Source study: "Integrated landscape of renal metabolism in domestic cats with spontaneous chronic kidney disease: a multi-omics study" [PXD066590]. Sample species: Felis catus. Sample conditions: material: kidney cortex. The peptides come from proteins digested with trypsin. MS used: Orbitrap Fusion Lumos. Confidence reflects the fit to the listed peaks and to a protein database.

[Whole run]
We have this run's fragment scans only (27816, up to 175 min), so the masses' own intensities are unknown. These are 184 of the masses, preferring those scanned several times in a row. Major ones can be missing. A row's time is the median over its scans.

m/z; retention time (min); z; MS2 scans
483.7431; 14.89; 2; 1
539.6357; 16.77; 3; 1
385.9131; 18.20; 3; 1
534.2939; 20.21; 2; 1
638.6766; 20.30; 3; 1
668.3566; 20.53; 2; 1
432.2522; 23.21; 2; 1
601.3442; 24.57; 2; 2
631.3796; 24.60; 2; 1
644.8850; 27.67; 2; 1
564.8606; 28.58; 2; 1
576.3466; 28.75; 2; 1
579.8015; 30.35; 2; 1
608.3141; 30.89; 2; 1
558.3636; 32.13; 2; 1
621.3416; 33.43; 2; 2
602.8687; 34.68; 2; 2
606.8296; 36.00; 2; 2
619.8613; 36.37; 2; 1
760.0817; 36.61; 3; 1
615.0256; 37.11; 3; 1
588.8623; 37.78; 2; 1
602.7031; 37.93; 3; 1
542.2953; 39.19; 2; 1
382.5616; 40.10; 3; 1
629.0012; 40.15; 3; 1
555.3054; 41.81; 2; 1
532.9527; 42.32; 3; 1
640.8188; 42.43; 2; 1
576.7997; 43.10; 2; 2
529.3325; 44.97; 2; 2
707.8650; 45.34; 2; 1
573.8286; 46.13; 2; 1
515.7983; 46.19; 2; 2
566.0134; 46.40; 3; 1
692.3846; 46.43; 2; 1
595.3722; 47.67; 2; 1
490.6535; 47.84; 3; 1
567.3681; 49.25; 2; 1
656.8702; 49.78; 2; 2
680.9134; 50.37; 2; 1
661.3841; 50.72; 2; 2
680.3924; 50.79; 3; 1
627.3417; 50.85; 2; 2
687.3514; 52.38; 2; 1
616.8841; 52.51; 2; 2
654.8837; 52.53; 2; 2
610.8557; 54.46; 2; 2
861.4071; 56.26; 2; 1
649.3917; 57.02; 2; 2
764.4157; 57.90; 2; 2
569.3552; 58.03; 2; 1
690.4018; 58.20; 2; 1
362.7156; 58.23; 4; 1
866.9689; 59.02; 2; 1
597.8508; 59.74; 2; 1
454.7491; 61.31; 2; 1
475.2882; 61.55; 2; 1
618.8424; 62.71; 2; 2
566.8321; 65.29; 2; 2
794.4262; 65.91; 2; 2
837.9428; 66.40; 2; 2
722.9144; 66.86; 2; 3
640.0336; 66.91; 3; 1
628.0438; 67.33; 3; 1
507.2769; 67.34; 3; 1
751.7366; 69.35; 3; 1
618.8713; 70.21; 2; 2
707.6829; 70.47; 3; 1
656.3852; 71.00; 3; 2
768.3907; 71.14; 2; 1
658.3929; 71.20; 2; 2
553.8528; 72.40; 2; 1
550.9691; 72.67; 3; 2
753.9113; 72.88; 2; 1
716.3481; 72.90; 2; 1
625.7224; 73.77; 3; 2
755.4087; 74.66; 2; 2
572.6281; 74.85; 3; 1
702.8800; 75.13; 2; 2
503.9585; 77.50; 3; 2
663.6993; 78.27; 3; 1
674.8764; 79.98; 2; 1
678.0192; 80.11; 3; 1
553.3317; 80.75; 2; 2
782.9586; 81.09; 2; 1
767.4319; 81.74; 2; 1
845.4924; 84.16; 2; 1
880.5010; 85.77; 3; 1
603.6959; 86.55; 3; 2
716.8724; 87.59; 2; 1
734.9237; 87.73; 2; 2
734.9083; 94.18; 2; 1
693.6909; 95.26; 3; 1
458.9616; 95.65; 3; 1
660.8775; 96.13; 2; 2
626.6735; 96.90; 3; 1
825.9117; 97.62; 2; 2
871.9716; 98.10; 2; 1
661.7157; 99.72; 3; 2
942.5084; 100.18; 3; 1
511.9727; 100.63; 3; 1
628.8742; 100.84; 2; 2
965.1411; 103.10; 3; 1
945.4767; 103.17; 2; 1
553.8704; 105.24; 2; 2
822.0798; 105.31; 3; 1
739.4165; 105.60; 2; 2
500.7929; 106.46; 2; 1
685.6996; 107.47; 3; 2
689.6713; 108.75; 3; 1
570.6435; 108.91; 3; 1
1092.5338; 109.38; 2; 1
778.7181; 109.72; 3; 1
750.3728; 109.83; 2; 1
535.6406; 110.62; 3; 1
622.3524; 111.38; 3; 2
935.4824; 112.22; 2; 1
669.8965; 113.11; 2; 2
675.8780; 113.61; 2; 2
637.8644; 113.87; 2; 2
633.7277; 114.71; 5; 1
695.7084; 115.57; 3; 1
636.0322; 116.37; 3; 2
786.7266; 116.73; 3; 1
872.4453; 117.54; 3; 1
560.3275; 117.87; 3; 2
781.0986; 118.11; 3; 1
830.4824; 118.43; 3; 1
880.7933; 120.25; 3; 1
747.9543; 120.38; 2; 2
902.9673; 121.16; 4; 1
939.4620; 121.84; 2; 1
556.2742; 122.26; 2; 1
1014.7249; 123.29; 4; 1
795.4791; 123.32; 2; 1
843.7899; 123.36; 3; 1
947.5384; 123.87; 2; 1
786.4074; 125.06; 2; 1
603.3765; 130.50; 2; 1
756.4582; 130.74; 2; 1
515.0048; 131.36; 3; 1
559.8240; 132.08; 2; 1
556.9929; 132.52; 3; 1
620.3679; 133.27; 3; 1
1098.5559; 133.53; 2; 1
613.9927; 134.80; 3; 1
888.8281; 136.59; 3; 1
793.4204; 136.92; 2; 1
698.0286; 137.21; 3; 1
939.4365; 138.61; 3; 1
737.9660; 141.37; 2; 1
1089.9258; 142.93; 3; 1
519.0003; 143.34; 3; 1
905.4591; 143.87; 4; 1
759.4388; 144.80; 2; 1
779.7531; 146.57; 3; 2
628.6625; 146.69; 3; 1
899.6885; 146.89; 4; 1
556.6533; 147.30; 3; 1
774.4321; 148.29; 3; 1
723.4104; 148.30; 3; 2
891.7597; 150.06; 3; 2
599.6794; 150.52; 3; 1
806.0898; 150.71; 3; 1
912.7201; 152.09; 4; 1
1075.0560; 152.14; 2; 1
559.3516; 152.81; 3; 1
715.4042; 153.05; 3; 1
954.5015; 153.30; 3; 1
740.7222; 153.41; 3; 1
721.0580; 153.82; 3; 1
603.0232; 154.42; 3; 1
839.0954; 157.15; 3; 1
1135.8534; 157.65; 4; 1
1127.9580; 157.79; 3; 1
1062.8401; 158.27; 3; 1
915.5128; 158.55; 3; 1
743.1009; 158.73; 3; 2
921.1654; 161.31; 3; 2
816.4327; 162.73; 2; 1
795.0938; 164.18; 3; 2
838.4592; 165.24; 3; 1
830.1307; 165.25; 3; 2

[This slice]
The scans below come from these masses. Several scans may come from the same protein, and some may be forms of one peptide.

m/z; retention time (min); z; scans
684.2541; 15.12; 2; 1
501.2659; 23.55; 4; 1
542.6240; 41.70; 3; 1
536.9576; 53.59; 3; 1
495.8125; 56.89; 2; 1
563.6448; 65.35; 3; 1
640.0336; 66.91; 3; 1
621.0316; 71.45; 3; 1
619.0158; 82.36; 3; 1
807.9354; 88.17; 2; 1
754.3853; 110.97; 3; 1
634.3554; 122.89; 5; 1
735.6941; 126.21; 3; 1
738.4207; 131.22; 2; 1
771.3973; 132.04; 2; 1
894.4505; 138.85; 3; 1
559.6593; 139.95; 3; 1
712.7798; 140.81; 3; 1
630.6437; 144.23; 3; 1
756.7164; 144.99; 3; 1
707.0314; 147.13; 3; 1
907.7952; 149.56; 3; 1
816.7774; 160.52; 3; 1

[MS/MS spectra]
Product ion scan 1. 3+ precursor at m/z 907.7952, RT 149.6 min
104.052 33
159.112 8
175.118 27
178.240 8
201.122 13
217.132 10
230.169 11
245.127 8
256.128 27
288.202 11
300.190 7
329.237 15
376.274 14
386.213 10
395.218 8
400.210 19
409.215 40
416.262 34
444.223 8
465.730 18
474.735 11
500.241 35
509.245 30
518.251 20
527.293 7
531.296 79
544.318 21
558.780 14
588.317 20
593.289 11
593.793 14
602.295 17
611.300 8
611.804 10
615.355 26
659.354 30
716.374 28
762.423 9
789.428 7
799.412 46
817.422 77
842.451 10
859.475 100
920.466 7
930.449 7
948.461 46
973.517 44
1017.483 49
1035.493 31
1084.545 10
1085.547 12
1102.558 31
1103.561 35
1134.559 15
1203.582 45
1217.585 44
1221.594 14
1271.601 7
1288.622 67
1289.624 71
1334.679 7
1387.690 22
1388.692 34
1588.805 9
Call: [TMT6plex]-VSN[Deamidated]GAGTMSVSLVADENPFAQGALR
Confidence in the match: 98%
Competing matches: none
Protein: Gelsolin (GSN, A0ABI7X3H6)
Annotation:
104.052,imm. M
175.118,y1
201.122,internal SL
217.132,internal PF-CO
230.169,intact tag
245.127,internal PF
288.202,y2
300.190,internal VSL
329.237,b1
416.262,y4
444.223,internal PFAQ
527.293,y5-NH3
531.296,b3
544.318,y5
588.317,b4
615.355,y6
659.354,b5
716.374,b6
762.423,y7
789.428,a7
799.412,b7-H2O
817.422,b7
842.451,y8-NH3
859.475,y8
920.466,a8
930.449,b8-H2O
948.461,b8
973.517,y9
1017.483,b9-H2O
1035.493,b9
1084.545,y10-H2O
1085.547,y10-H2O isotope
1102.558,y10
1103.561,y10 isotope
1134.559,b10
1203.582,b11-H2O
1217.585,y11
1221.594,b11
1271.601,y12-NH3
1288.622,y12
1289.624,y12 isotope
1334.679,b12
1387.690,y13
1388.692,y13 isotope

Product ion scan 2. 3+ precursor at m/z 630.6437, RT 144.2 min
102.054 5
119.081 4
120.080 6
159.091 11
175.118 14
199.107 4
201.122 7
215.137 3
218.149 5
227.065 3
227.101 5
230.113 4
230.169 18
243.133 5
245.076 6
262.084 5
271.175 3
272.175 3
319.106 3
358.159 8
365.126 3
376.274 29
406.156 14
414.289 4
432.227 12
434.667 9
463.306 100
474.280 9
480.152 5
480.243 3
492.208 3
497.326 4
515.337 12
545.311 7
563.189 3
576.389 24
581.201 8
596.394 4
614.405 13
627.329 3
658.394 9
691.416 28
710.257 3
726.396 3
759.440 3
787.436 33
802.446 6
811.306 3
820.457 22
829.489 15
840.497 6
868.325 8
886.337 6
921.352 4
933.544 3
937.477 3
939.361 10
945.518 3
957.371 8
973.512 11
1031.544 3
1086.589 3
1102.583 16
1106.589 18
Call: TC[Carbamidomethyl]GFDFTGAIEDISK[TMT6plex]
Confidence in the match: 99%
Competing matches: none
Protein: Aspartate aminotransferase (GOT2, A0ABI7W0V2)
Annotation:
102.054,imm. E
120.080,imm. F
201.122,internal IS
215.137,internal IE-CO
227.065,internal ED-H2O
230.113,internal TGA
230.169,intact tag
243.133,internal IE
245.076,internal ED
262.084,b2
319.106,b3
358.159,internal IED
365.126,internal C[Carbamidomethyl]GF
376.274,y1
463.306,y2
480.152,internal C[Carbamidomethyl]GFD
563.189,b5-H2O
576.389,y3
581.201,b5
691.416,y4
710.257,b6-H2O
802.446,y5-H2O
811.306,b7-H2O
820.457,y5
868.325,b8-H2O
886.337,b8
933.544,y6
939.361,b9-H2O
957.371,b9

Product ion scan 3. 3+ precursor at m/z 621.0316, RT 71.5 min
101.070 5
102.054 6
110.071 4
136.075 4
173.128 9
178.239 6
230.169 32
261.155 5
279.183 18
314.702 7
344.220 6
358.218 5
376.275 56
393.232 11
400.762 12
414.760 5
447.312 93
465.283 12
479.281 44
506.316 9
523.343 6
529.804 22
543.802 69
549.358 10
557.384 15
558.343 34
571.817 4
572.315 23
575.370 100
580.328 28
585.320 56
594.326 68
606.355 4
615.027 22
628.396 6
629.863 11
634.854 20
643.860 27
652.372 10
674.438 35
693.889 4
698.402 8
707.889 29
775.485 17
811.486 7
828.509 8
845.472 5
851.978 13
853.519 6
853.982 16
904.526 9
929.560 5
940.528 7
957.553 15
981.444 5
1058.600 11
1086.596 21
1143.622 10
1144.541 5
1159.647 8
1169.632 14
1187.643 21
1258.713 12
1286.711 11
Call: [TMT6plex]-RLESLEETVQAK[TMT6plex]
Confidence in the match: 99%
Competing matches: none
Protein: Coronin (CORO1A, A0ABI7ZW80)
Annotation:
101.070,imm. Q
102.054,imm. E
230.169,intact tag
314.702,b3^2
358.218,b4^2
376.275,y1
414.760,b5^2
447.312,y2
479.281,b6^2
543.802,b7^2
558.343,y3-NH3
575.370,y3
585.320,b8-H2O^2
594.326,b8^2
615.027,p-H2O^3
628.396,b3
634.854,b9-H2O^2
643.860,b9^2
674.438,y4
698.402,b4-NH3
707.889,b10^2
775.485,y5
811.486,b5-NH3
828.509,b5
904.526,y6
929.560,a6
940.528,b6-NH3
957.553,b6
1058.600,a7
1086.596,b7
1159.647,a8
1169.632,b8-H2O
1187.643,b8
1258.713,a9
1286.711,b9

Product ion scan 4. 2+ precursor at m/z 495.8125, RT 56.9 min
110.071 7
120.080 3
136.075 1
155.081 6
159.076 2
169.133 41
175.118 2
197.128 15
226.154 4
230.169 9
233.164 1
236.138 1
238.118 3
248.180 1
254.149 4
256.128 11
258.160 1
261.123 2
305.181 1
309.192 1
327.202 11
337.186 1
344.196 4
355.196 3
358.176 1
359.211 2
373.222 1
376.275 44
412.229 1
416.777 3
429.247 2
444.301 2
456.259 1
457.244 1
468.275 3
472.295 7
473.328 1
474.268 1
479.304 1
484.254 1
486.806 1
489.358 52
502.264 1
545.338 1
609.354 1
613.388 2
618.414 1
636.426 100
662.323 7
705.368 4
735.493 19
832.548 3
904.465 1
Call: TGPVFLK[TMT6plex]
Confidence in the match: 98%
Competing matches: none
Protein: Kynurenine 3-monooxygenase (KMO, A0ABI7WF44)
Annotation:
120.080,imm. F
155.081,internal GP
159.076,b2
169.133,internal PV-CO
197.128,internal PV
230.169,intact tag
238.118,b3-H2O
254.149,internal GPV
256.128,b3
327.202,a4
337.186,b4-H2O
344.196,internal PVF
355.196,b4
376.275,y1
416.777,y5^2
474.268,a5
484.254,b5-H2O
486.806,p-H2O^2
489.358,y2
502.264,b5
618.414,y3-H2O
636.426,y3
735.493,y4
832.548,y5

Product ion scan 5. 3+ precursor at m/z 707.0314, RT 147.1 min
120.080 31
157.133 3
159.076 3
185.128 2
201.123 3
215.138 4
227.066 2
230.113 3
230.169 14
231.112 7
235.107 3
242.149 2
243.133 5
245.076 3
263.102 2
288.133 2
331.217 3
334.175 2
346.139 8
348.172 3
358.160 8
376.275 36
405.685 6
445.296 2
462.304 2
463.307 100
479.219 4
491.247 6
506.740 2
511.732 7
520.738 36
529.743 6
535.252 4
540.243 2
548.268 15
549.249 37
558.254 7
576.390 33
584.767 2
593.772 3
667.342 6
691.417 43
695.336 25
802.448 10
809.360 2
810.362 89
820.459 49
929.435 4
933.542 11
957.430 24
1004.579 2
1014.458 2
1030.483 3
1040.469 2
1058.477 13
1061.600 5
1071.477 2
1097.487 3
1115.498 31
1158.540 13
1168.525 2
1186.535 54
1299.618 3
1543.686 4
Against scan 2, this peptide measures about 229.16 Da heavier. Shared peaks include scan 2's y1, y2, y3, y4, y5 and y6. Shifted by that mass: scan 2's b2 to 491.247, b3 to 548.268, b5 to 810.362, b8 to 1115.498, b9 to 1186.535.
Call: [TMT6plex]-TC[Carbamidomethyl]GFDFTGAIEDISK[TMT6plex]
Confidence in the match: 99%
Competing matches: none
Protein: Aspartate aminotransferase (GOT2, A0ABI7W0V2)
Annotation:
120.080,imm. F
157.133,internal AI-CO
159.076,internal TG
185.128,internal AI
201.123,internal IS
215.138,internal IE-CO
227.066,internal ED-H2O
230.113,internal TGA
230.169,intact tag
235.107,internal FD-CO
242.149,internal GAI
243.133,internal IE
245.076,internal ED
263.102,internal FD
331.217,b1
358.160,internal IED
376.275,y1
445.296,y2-H2O
463.307,y2
491.247,b2
548.268,b3
576.390,y3
667.342,a4
691.417,y4
695.336,b4
802.448,y5-H2O
810.362,b5
820.459,y5
929.435,a6
933.542,y6
957.430,b6
1004.579,y7
1030.483,a7
1040.469,b7-H2O
1058.477,b7
1061.600,y8
1097.487,b8-H2O
1115.498,b8
1158.540,a9
1168.525,b9-H2O
1186.535,b9
1299.618,b10
1543.686,b12

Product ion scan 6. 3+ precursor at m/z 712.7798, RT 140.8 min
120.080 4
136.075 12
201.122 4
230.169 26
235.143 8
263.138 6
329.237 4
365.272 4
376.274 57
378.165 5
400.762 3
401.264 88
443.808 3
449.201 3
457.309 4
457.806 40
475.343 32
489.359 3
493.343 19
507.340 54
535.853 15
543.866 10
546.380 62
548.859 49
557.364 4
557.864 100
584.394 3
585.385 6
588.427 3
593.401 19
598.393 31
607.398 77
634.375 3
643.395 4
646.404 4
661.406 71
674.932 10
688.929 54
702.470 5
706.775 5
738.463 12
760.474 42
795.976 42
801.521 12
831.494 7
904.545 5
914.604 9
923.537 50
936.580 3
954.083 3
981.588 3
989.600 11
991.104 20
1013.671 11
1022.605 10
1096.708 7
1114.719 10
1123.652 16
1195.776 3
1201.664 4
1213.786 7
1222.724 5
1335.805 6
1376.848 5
Call: [TMT6plex]-VK[TMT6plex]DLVTVYVDAVK[TMT6plex]
Confidence in the match: 99%
Competing matches: none
Protein: Apolipoprotein A-I (APOA1, A0ABI7YH13)
Annotation:
136.075,imm. Y
201.122,internal VT
230.169,intact tag
235.143,internal VY-CO
263.138,internal VY
329.237,b1
376.274,y1
378.165,internal YVD
401.264,b3^2
449.201,internal YVDA
457.806,b4^2
475.343,y2
507.340,b5^2
546.380,y3
548.859,b6-H2O^2
557.864,b6^2
598.393,b7-H2O^2
607.398,b7^2
643.395,y4-H2O
661.406,y4
688.929,b8^2
706.775,p-H2O^3
738.463,b9^2
760.474,y5
795.976,b10^2
801.521,b3
831.494,b11^2
904.545,y12^2
914.604,b4
923.537,y6
1013.671,b5
1022.605,y7
1096.708,b6-H2O
1114.719,b6
1123.652,y8
1195.776,b7-H2O
1213.786,b7
1222.724,y9
1335.805,y10
1376.848,b8

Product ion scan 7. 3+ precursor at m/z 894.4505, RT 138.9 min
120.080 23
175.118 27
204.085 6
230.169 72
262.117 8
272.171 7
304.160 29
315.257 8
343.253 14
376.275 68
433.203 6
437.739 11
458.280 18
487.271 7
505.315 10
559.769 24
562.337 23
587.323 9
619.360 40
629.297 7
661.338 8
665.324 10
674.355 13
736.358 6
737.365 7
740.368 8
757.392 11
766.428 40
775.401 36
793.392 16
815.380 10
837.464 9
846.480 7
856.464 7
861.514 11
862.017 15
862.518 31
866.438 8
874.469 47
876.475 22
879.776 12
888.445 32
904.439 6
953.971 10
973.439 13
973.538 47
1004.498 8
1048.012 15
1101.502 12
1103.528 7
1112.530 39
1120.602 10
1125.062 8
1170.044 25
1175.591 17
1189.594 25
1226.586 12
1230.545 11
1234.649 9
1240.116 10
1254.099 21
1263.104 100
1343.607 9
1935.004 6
Call: [TMT6plex]-LDESTVVFNSLEQGTWGREER
Confidence in the match: 99%
Competing matches: none
Protein: Galectin (A0ABI8AAP9)
Annotation:
120.080,imm. F
175.118,y1
230.169,intact tag
262.117,internal FN
304.160,y2
315.257,a1
343.253,b1
433.203,y3
458.280,b2
559.769,y9^2
587.323,b3
629.297,y5-NH3
674.355,b4
757.392,b5-H2O
775.401,b5
815.380,y6-NH3
846.480,a6
856.464,b6-H2O
874.469,b6
888.445,p-H2O^3
904.439,y15^2
953.971,y16^2
973.439,y8-NH3
973.538,b7
1004.498,y17^2
1048.012,y18^2
1101.502,y9-NH3
1103.528,y19-H2O^2
1112.530,y19^2
1120.602,b8
1125.062,b18^2
1170.044,y20^2
1189.594,b19^2
1230.545,y10-NH3
1234.649,b9

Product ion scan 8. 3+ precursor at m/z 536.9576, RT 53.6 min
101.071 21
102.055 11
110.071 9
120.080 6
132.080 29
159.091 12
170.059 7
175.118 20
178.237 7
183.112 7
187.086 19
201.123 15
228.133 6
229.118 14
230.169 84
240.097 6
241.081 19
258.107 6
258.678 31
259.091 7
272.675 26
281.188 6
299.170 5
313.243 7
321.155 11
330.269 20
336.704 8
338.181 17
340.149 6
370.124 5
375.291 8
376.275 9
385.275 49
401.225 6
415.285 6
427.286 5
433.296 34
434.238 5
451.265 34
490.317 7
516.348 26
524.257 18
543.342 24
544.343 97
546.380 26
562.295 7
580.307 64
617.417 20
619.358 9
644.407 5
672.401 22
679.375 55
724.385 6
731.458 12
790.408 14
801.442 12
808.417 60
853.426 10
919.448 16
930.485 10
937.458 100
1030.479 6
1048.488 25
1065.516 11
Call: K[TMT6plex]WQEEVELYR
Confidence in the match: 98%
Competing matches: none
Protein: Apolipoprotein A-I (APOA1, A0ABI7YH13)
Annotation:
101.071,imm. Q
102.055,imm. E
159.091,imm. W
175.118,y1
201.123,internal EV-CO
229.118,internal EV
230.169,intact tag
240.097,internal QE-H2O
241.081,internal EE-H2O
258.107,internal QE
259.091,internal EE
272.675,b2^2
321.155,y2-NH3
330.269,a1
336.704,b3^2
338.181,y2
401.225,b4^2
434.238,y3-NH3
451.265,y3
516.348,a2
524.257,y8-H2O^2
544.343,b2
562.295,y4-H2O
580.307,y4
644.407,a3
672.401,b3
679.375,y5
790.408,y6-H2O
801.442,b4
808.417,y6
919.448,y7-H2O
930.485,b5
937.458,y7
1048.488,y8-NH3
1065.516,y8

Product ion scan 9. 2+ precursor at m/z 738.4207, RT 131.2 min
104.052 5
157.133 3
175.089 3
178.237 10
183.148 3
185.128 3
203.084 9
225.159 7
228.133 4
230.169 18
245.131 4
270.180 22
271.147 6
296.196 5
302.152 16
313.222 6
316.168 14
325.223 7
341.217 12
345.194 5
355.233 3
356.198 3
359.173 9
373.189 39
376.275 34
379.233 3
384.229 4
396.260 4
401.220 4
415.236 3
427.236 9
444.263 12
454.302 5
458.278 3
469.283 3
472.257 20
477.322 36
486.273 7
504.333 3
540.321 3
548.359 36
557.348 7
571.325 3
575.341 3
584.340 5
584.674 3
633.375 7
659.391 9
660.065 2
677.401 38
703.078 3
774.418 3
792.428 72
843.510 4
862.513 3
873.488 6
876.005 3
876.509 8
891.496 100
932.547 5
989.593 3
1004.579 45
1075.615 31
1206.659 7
Call: VGLMAIVDEATK[TMT6plex]
Confidence in the match: 99%
Competing matches: none
Protein: Apolipoprotein A-I (APOA1, A0ABI7YH13)
Annotation:
104.052,imm. M
157.133,internal AI-CO
175.089,internal MA-CO
185.128,internal AI
203.084,internal MA
230.169,intact tag
245.131,internal LM
270.180,b3
302.152,internal GLM
316.168,internal LMA
373.189,internal GLMA
376.275,y1
401.220,b4
415.236,internal MAIV
444.263,a5
472.257,b5
477.322,y2
548.359,y3
659.391,y4-H2O
677.401,y4
774.418,y5-H2O
792.428,y5
873.488,y6-H2O
891.496,y6
1004.579,y7
1075.615,y8
1206.659,y9

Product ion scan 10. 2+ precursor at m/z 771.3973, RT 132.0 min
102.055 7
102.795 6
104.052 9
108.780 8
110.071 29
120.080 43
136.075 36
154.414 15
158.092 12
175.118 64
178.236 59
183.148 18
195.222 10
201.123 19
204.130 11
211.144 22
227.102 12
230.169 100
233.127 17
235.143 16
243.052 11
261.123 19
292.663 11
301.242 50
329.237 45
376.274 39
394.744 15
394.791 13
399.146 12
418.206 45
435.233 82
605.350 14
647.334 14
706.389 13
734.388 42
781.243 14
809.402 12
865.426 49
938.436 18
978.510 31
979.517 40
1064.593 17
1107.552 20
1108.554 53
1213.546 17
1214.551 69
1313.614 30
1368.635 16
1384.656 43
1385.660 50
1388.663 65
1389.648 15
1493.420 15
Call: [TMT6plex]-VFEEMIEPYR
Confidence in the match: 99%
Competing matches: none
Protein: Solute carrier family 12 member 1 (SLC12A1, A0ABI7XXG8)
Annotation:
102.055,imm. E
104.052,imm. M
120.080,imm. F
136.075,imm. Y
158.092,y1-NH3
175.118,y1
230.169,intact tag
301.242,a1
329.237,b1
418.206,y3-NH3
435.233,y3
605.350,b3
706.389,a4
734.388,b4
865.426,b5
978.510,b6
1107.552,b7
1213.546,y9

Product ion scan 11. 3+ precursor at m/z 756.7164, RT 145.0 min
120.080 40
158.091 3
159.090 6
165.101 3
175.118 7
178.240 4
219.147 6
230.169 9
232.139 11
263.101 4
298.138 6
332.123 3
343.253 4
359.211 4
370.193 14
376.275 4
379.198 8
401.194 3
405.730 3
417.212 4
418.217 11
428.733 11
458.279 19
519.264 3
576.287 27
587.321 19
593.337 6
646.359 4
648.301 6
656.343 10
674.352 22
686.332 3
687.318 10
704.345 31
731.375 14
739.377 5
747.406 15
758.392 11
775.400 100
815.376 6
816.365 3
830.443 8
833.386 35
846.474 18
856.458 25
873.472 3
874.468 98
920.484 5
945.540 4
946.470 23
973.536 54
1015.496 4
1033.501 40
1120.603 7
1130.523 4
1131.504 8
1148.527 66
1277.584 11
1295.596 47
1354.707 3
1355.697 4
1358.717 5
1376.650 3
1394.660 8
Relative to scan 7, this peptide measures about 413.20 Da lighter. Shared peaks include scan 7's b2, b3, b4, b5, b6, b7, b8 and y1.
Call: [TMT6plex]-LDESTVVFN[Deamidated]SLEQGTWGR
Confidence in the match: 99%
Competing matches: none
Protein: Galectin (A0ABI8AAP9)
Annotation:
120.080,imm. F
158.091,y1-NH3
159.090,imm. W
175.118,y1
230.169,intact tag
232.139,y2
263.101,internal FN[Deamidated]
343.253,b1
401.194,y3-NH3
418.217,y3
458.279,b2
519.264,y4
576.287,y5
587.321,b3
646.359,a4
648.301,y11^2
656.343,b4-H2O
674.352,b4
686.332,y6-H2O
687.318,y6-NH3
704.345,y6
747.406,a5
775.400,b5
815.376,y7-H2O
816.365,y7-NH3
833.386,y7
846.474,a6
856.458,b6-H2O
874.468,b6
945.540,a7
946.470,y8
973.536,b7
1015.496,y9-H2O
1033.501,y9
1120.603,b8
1130.523,y10-H2O
1131.504,y10-NH3
1148.527,y10
1277.584,y11-H2O
1295.596,y11
1376.650,y12-H2O
1394.660,y12

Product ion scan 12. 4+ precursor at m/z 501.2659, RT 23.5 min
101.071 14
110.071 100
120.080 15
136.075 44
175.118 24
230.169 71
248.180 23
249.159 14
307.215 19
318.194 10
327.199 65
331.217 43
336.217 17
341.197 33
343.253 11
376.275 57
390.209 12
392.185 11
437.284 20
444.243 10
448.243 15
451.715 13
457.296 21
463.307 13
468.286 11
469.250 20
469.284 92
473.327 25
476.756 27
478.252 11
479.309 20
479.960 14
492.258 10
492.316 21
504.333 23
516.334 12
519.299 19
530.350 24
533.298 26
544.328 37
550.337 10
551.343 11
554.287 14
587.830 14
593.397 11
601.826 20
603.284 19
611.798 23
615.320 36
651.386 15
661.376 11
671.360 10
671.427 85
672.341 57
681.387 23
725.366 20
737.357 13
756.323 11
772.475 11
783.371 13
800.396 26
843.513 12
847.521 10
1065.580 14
Call: [TMT6plex]-LNSHVN[Deamidated]GLHQGPQTNR
Confidence in the match: 99%
Competing matches: none
Protein: Glucose-6-phosphate 1-dehydrogenase (G6PD, A0ABI7VT50)
Annotation:
101.071,imm. Q
110.071,imm. H
175.118,y1
230.169,intact tag
341.197,b4^2
343.253,b1
390.209,y3
444.243,b10^3
448.243,b6^2
457.296,b2
476.756,b7^2
516.334,a3
533.298,b8^2
544.328,b3
554.287,y10^2
601.826,b9^2
603.284,y11-NH3^2
611.798,y11^2
615.320,y5
672.341,y6
681.387,b4
783.371,y7-NH3
800.396,y7
1065.580,b8

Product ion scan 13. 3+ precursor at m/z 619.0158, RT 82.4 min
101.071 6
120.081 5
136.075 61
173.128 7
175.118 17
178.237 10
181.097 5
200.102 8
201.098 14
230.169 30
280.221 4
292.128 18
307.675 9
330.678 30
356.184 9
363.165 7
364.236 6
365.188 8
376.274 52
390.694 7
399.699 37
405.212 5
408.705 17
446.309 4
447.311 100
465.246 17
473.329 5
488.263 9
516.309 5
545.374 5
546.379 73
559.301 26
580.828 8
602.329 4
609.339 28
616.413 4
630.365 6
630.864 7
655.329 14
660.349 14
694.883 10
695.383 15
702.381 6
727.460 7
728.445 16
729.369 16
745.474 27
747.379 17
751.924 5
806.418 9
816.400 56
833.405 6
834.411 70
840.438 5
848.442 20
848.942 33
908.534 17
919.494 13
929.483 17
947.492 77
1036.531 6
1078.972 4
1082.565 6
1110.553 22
Call: [TMT6plex]-GSNATSSLYQAVAK[TMT6plex]
Confidence in the match: 99%
Competing matches: none
Protein: Ubiquinol-cytochrome c reductase core protein 2 (UQCRC2, A0ABI7YQ76)
Annotation:
101.071,imm. Q
136.075,imm. Y
200.102,internal QA
230.169,intact tag
292.128,internal YQ
363.165,internal YQA
376.274,y1
405.212,internal LYQ
447.311,y2
488.263,b3
546.379,y3
559.301,b4
660.349,b5
728.445,y5-NH3
729.369,b6-H2O
745.474,y5
747.379,b6
806.418,a7
816.400,b7-H2O
834.411,b7
908.534,y6
919.494,a8
929.483,b8-H2O
947.492,b8
1082.565,a9
1110.553,b9

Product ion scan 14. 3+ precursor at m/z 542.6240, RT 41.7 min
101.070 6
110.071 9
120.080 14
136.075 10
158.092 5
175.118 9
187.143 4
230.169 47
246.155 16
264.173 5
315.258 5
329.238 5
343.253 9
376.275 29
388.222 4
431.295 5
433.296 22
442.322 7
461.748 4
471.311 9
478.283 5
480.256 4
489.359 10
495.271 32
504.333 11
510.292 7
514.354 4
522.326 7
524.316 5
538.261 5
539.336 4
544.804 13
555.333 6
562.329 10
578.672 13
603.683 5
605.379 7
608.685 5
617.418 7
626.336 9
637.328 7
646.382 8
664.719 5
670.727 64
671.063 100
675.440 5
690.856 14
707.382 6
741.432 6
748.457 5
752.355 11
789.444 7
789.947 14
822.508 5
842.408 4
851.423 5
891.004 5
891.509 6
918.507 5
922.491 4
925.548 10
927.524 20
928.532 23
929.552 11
Call: [TMT6plex]-RNFQVDVYEAR
Confidence in the match: 99%
Competing matches: none
Protein: Kynurenine 3-monooxygenase (KMO, A0ABI7WF44)
Annotation:
101.070,imm. Q
120.080,imm. F
136.075,imm. Y
158.092,y1-NH3
175.118,y1
230.169,intact tag
246.155,y2
388.222,b4^2
495.271,b6^2
538.261,y4
544.804,b7^2
626.336,b8^2
637.328,y5
690.856,b9^2
752.355,y6
851.423,y7

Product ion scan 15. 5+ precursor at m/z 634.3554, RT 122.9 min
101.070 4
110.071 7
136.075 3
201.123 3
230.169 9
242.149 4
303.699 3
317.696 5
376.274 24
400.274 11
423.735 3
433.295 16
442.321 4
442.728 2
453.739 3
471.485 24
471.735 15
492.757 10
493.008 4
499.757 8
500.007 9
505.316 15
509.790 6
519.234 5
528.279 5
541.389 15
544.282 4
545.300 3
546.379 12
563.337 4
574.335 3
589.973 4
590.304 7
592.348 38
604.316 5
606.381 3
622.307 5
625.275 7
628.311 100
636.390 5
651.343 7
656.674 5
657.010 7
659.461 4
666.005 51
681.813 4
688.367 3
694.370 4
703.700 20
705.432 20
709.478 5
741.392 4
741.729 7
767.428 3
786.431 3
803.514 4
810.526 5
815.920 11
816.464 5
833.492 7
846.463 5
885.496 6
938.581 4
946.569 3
Call: [TMT6plex]-AVPHPDSRPDTIDHDLLLLQLSEK[TMT6plex]
Confidence in the match: 99%
Competing matches: none
Protein: Complement factor D (MPP2, A0ABI8A748)
Annotation:
101.070,imm. Q
110.071,imm. H
201.123,internal LS
230.169,intact tag
242.149,internal LQ
317.696,b4^2
376.274,y1
400.274,b2
423.735,b6^2
505.316,y2
544.282,b13^3
545.300,b8^2
574.335,y3-H2O
589.973,b14^3
590.304,b14^3 isotope
592.348,y3
628.311,b15^3
651.343,b10^2
666.005,b16^3
703.700,b17^3
705.432,y4
741.392,b18^3
741.729,b18^3 isotope
815.920,b13^2
816.464,y5-NH3
833.492,y5
846.463,b6
946.569,y6

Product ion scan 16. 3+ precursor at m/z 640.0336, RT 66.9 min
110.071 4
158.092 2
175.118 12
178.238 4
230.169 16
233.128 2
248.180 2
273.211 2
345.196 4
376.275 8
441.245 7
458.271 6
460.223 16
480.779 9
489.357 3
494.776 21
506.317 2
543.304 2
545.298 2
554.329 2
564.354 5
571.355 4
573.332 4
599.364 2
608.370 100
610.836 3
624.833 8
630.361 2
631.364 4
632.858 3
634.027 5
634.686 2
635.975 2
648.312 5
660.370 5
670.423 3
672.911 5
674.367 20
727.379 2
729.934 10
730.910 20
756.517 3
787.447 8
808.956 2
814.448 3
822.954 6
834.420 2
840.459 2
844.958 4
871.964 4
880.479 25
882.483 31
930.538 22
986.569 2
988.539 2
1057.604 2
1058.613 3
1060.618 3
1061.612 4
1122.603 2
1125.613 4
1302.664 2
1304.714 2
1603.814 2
Call: [TMT6plex]-DDNGK[TMT6plex]PYVLPSVR
Confidence in the match: 99%
Competing matches: none
Protein: Aspartate aminotransferase (GOT2, A0ABI7W0V2)
Annotation:
158.092,y1-NH3
175.118,y1
230.169,intact tag
345.196,b1
441.245,y4-NH3
458.271,y4
460.223,b2
494.776,b5^2
543.304,b6^2
554.329,y5-NH3
571.355,y5
624.833,b7^2
634.027,p-H2O^3
670.423,y6
672.911,y10^2
674.367,b8^2
729.934,y11^2
730.910,b9^2
787.447,y12^2
822.954,b11^2
930.538,y8
988.539,b5

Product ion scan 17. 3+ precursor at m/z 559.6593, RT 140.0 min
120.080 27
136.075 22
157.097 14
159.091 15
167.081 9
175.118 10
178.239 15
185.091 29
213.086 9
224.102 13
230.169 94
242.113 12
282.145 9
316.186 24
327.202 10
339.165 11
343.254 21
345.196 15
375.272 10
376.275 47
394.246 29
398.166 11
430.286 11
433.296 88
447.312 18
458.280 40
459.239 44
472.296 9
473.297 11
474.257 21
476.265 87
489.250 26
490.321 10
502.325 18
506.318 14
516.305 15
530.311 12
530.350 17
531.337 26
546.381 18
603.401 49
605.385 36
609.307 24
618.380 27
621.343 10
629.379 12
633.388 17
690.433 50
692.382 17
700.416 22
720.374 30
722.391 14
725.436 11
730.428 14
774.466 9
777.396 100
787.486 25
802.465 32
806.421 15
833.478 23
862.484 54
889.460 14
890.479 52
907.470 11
Call: [TMT6plex]-LDFDGLPSGIGK[TMT6plex]
Confidence in the match: 99%
Competing matches: none
Protein: FLII actin remodeling protein (FLII, A0ABI8AFV7)
Annotation:
120.080,imm. F
224.102,internal PSG-H2O
230.169,intact tag
242.113,internal PSG
343.254,b1
376.275,y1
394.246,y6^2
430.286,a2
433.296,y2
458.280,b2
546.381,y3
603.401,y4
690.433,y5
692.382,a4
720.374,b4
777.396,b5
787.486,y6
862.484,a6
890.479,b6

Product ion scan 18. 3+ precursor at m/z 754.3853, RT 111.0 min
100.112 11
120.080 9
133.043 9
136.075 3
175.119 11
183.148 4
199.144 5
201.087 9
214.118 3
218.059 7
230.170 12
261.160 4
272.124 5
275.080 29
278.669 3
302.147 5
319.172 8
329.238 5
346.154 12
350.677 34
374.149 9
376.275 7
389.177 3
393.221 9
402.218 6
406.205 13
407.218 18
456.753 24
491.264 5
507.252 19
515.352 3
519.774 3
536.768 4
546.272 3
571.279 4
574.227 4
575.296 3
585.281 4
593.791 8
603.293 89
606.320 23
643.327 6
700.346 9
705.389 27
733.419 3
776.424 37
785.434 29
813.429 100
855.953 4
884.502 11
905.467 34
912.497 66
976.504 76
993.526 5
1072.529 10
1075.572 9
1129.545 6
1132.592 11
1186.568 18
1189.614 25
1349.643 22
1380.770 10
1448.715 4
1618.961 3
Call: [TMT6plex]-GDSGGPLVC[Carbamidomethyl]GGVAEAVVTSGSR
Confidence in the match: 99%
Competing matches: none
Protein: Complement factor D (MPP2, A0ABI8A748)
Annotation:
133.043,imm. C(cam)
175.119,y1
199.144,internal VV
201.087,internal AE
214.118,internal GGV
218.059,internal C[Carbamidomethyl]G
230.170,intact tag
272.124,internal AEA
275.080,internal C[Carbamidomethyl]GG
302.147,y3-NH3
319.172,y3
374.149,internal VC[Carbamidomethyl]GG
389.177,y4-NH3
402.218,b2
406.205,y4
507.252,y5
546.272,b4
575.296,a5
585.281,b5-H2O
603.293,b5
606.320,y6
700.346,b6
705.389,y7
776.424,y8
785.434,a7
813.429,b7
884.502,a8
905.467,y9
912.497,b8
976.504,y10
1072.529,b9
1075.572,y11
1129.545,b10
1132.592,y12
1186.568,b11
1189.614,y13
1349.643,y14
1448.715,y15

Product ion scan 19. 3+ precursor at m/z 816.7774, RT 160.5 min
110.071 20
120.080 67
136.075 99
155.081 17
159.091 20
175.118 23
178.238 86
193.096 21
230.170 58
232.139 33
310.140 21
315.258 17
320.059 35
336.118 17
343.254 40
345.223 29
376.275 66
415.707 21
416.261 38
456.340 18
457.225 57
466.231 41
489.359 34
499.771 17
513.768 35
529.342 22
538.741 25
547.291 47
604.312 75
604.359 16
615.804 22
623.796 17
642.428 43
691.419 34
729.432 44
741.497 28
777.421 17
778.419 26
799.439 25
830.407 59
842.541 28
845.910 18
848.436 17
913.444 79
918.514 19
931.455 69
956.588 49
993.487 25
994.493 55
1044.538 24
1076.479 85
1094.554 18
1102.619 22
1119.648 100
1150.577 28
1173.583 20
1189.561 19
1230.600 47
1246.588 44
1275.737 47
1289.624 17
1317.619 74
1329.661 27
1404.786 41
Call: [TMT6plex]-STEGPETIEGVYNTVLLAIGR
Confidence in the match: 99%
Competing matches: none
Protein: thioredoxin-disulfide reductase (NADPH) (TXNRD3, A0ABI7X9Z7)
Annotation:
136.075,imm. Y
155.081,internal GP
175.118,y1
230.170,intact tag
232.139,y2
345.223,y3
416.261,y4
529.342,y5
547.291,b3
604.312,b4
642.428,y6
741.497,y7
830.407,b6
842.541,y8
913.444,b7-H2O
931.455,b7
956.588,y9
1044.538,b8
1102.619,y10-NH3
1119.648,y10
1173.583,b9
1230.600,b10
1275.737,y12
1329.661,b11
1404.786,y13

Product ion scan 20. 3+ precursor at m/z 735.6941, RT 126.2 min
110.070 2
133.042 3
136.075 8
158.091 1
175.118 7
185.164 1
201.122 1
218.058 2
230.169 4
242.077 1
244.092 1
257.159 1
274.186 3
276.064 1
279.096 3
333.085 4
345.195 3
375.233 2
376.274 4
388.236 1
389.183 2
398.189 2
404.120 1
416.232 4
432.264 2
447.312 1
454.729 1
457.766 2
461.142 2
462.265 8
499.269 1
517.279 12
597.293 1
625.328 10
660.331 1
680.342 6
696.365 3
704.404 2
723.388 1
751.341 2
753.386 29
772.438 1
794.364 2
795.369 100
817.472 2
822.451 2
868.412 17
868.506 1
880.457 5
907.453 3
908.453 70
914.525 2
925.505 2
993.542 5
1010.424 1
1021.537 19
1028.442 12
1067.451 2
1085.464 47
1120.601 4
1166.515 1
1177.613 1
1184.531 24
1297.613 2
Call: [TMT6plex]-DATYDLIVGC[Carbamidomethyl]DGAYSTVR
Confidence in the match: 99%
Competing matches: none
Protein: Kynurenine 3-monooxygenase (KMO, A0ABI7WF44)
Annotation:
133.042,imm. C(cam)
136.075,imm. Y
158.091,y1-NH3
175.118,y1
201.122,internal TV
218.058,internal GC[Carbamidomethyl]
230.169,intact tag
244.092,internal DGA
257.159,y2-NH3
274.186,y2
276.064,internal C[Carbamidomethyl]D
279.096,internal YD
333.085,internal GC[Carbamidomethyl]D
345.195,b1
375.233,y3
388.236,a2
404.120,internal C[Carbamidomethyl]DGA
416.232,b2
462.265,y4
499.269,b3-H2O
517.279,b3
625.328,y5
680.342,b4
696.365,y6
753.386,y7
795.369,b5
868.412,y8
880.457,a6
908.453,b6
993.542,a7
1010.424,y9-H2O
1021.537,b7
1028.442,y9
1067.451,y10-H2O
1085.464,y10
1120.601,b8
1166.515,y11-H2O
1184.531,y11
1297.613,y12

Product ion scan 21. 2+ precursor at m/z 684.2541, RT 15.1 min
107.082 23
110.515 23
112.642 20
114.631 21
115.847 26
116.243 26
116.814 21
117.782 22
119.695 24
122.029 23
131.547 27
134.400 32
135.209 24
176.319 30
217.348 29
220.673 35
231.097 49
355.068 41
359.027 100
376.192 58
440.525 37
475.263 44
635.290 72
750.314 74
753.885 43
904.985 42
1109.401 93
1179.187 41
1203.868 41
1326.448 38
Call: unassigned

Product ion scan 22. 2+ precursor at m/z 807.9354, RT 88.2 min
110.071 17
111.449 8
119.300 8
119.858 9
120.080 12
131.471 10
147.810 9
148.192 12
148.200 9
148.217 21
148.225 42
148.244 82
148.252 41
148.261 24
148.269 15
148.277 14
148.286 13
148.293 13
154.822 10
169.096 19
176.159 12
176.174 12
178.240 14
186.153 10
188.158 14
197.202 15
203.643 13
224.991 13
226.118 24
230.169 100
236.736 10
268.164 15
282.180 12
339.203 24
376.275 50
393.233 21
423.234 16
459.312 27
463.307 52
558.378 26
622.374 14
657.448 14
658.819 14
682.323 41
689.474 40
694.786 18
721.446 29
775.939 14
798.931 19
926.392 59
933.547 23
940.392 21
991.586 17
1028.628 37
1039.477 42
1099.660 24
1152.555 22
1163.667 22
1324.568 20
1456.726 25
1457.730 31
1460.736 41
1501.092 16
Call: [TMT6plex]-YSSDEDLLSK[TMT6plex]
Confidence in the match: 99%
Competing matches: none
Protein: Allograft inflammatory factor 1 (AIF1, A0ABI7ZBC4)
Annotation:
230.169,intact tag
376.275,y1
393.233,b1
463.307,y2
558.378,y3-H2O
682.323,b4
689.474,y4
798.931,p-H2O^2
926.392,b6
933.547,y6
1039.477,b7
1152.555,b8

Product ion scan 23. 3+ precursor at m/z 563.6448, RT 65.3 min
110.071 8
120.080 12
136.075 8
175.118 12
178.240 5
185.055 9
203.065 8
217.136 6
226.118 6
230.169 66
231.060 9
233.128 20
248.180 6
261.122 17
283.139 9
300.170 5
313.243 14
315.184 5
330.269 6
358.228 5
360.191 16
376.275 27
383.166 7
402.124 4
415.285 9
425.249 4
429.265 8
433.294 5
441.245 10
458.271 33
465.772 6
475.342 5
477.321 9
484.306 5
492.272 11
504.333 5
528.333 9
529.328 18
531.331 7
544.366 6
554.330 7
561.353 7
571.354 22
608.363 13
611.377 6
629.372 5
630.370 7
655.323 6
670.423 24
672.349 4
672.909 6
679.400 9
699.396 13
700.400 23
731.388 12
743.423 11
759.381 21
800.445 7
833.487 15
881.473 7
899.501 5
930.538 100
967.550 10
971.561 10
Against scan 16, the neutral mass is about 229.17 Da lighter. Shared peaks include scan 16's y1, y4, y5, y6, y8 and y10^2. Moved by the same mass: scan 16's b2 to 231.060, b5 to 759.381.
Call: DDNGK[TMT6plex]PYVLPSVR
Confidence in the match: 99%
Competing matches: none
Protein: Aspartate aminotransferase (GOT2, A0ABI7W0V2)
Annotation:
136.075,imm. Y
175.118,y1
203.065,a2
230.169,intact tag
231.060,b2
360.191,internal PYV
402.124,b4
441.245,y4-NH3
458.271,y4
465.772,y8^2
529.328,internal NGK[TMT6plex]
554.330,y5-NH3
571.354,y5
670.423,y6
672.909,y10^2
731.388,a5
759.381,b5
833.487,y7
930.538,y8

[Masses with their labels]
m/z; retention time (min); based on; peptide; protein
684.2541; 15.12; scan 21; unassigned; -
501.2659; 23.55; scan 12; [TMT6plex]-LNSHVN[Deamidated]GLHQGPQTNR; G6PD
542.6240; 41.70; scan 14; [TMT6plex]-RNFQVDVYEAR; KMO
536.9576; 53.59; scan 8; K[TMT6plex]WQEEVELYR; APOA1
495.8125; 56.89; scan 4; TGPVFLK[TMT6plex]; KMO
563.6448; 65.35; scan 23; DDNGK[TMT6plex]PYVLPSVR; GOT2
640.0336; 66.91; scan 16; [TMT6plex]-DDNGK[TMT6plex]PYVLPSVR; GOT2
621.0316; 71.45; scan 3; [TMT6plex]-RLESLEETVQAK[TMT6plex]; CORO1A
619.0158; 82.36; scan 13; [TMT6plex]-GSNATSSLYQAVAK[TMT6plex]; UQCRC2
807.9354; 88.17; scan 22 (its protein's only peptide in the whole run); [TMT6plex]-YSSDEDLLSK[TMT6plex]; AIF1 (rests on one peptide)
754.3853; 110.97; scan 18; [TMT6plex]-GDSGGPLVC[Carbamidomethyl]GGVAEAVVTSGSR; MPP2
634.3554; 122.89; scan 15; [TMT6plex]-AVPHPDSRPDTIDHDLLLLQLSEK[TMT6plex]; MPP2
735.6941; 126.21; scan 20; [TMT6plex]-DATYDLIVGC[Carbamidomethyl]DGAYSTVR; KMO
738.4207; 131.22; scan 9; VGLMAIVDEATK[TMT6plex]; APOA1
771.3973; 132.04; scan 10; [TMT6plex]-VFEEMIEPYR; SLC12A1
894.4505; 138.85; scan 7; [TMT6plex]-LDESTVVFNSLEQGTWGREER; Galectin (A0ABI8AAP9)
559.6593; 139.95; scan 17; [TMT6plex]-LDFDGLPSGIGK[TMT6plex]; FLII
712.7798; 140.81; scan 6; [TMT6plex]-VK[TMT6plex]DLVTVYVDAVK[TMT6plex]; APOA1
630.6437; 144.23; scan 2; TC[Carbamidomethyl]GFDFTGAIEDISK[TMT6plex]; GOT2
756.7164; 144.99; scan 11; [TMT6plex]-LDESTVVFN[Deamidated]SLEQGTWGR; Galectin (A0ABI8AAP9)
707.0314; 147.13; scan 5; [TMT6plex]-TC[Carbamidomethyl]GFDFTGAIEDISK[TMT6plex]; GOT2
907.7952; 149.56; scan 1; [TMT6plex]-VSN[Deamidated]GAGTMSVSLVADENPFAQGALR; GSN
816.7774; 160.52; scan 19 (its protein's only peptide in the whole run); [TMT6plex]-STEGPETIEGVYNTVLLAIGR; TXNRD3 (rests on one peptide)

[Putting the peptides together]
- Scans 2, 5, 16 and 23: 2 peptides of Aspartate aminotransferase (GOT2, A0ABI7W0V2). These scans cover residues 69-81 and 143-157 of its 387 residues.
- Scans 4, 14 and 20: 3 peptides of Kynurenine 3-monooxygenase (KMO, A0ABI7WF44). These scans cover residues 30-40, 157-174 and 466-472 of its 477 residues.
- Scans 6, 8 and 9: 3 peptides of Apolipoprotein A-I (APOA1, A0ABI7YH13). These scans cover residues 84-96, 180-189 and 300-311 of its 316 residues.
- Scans 7 and 11: 2 peptides of Galectin (A0ABI8AAP9). These scans cover residues 58-78 of its 166 residues.
- Scans 15 and 18: 2 peptides of Complement factor D (MPP2, A0ABI8A748). These scans cover residues 101-124 and 207-228 of its 259 residues.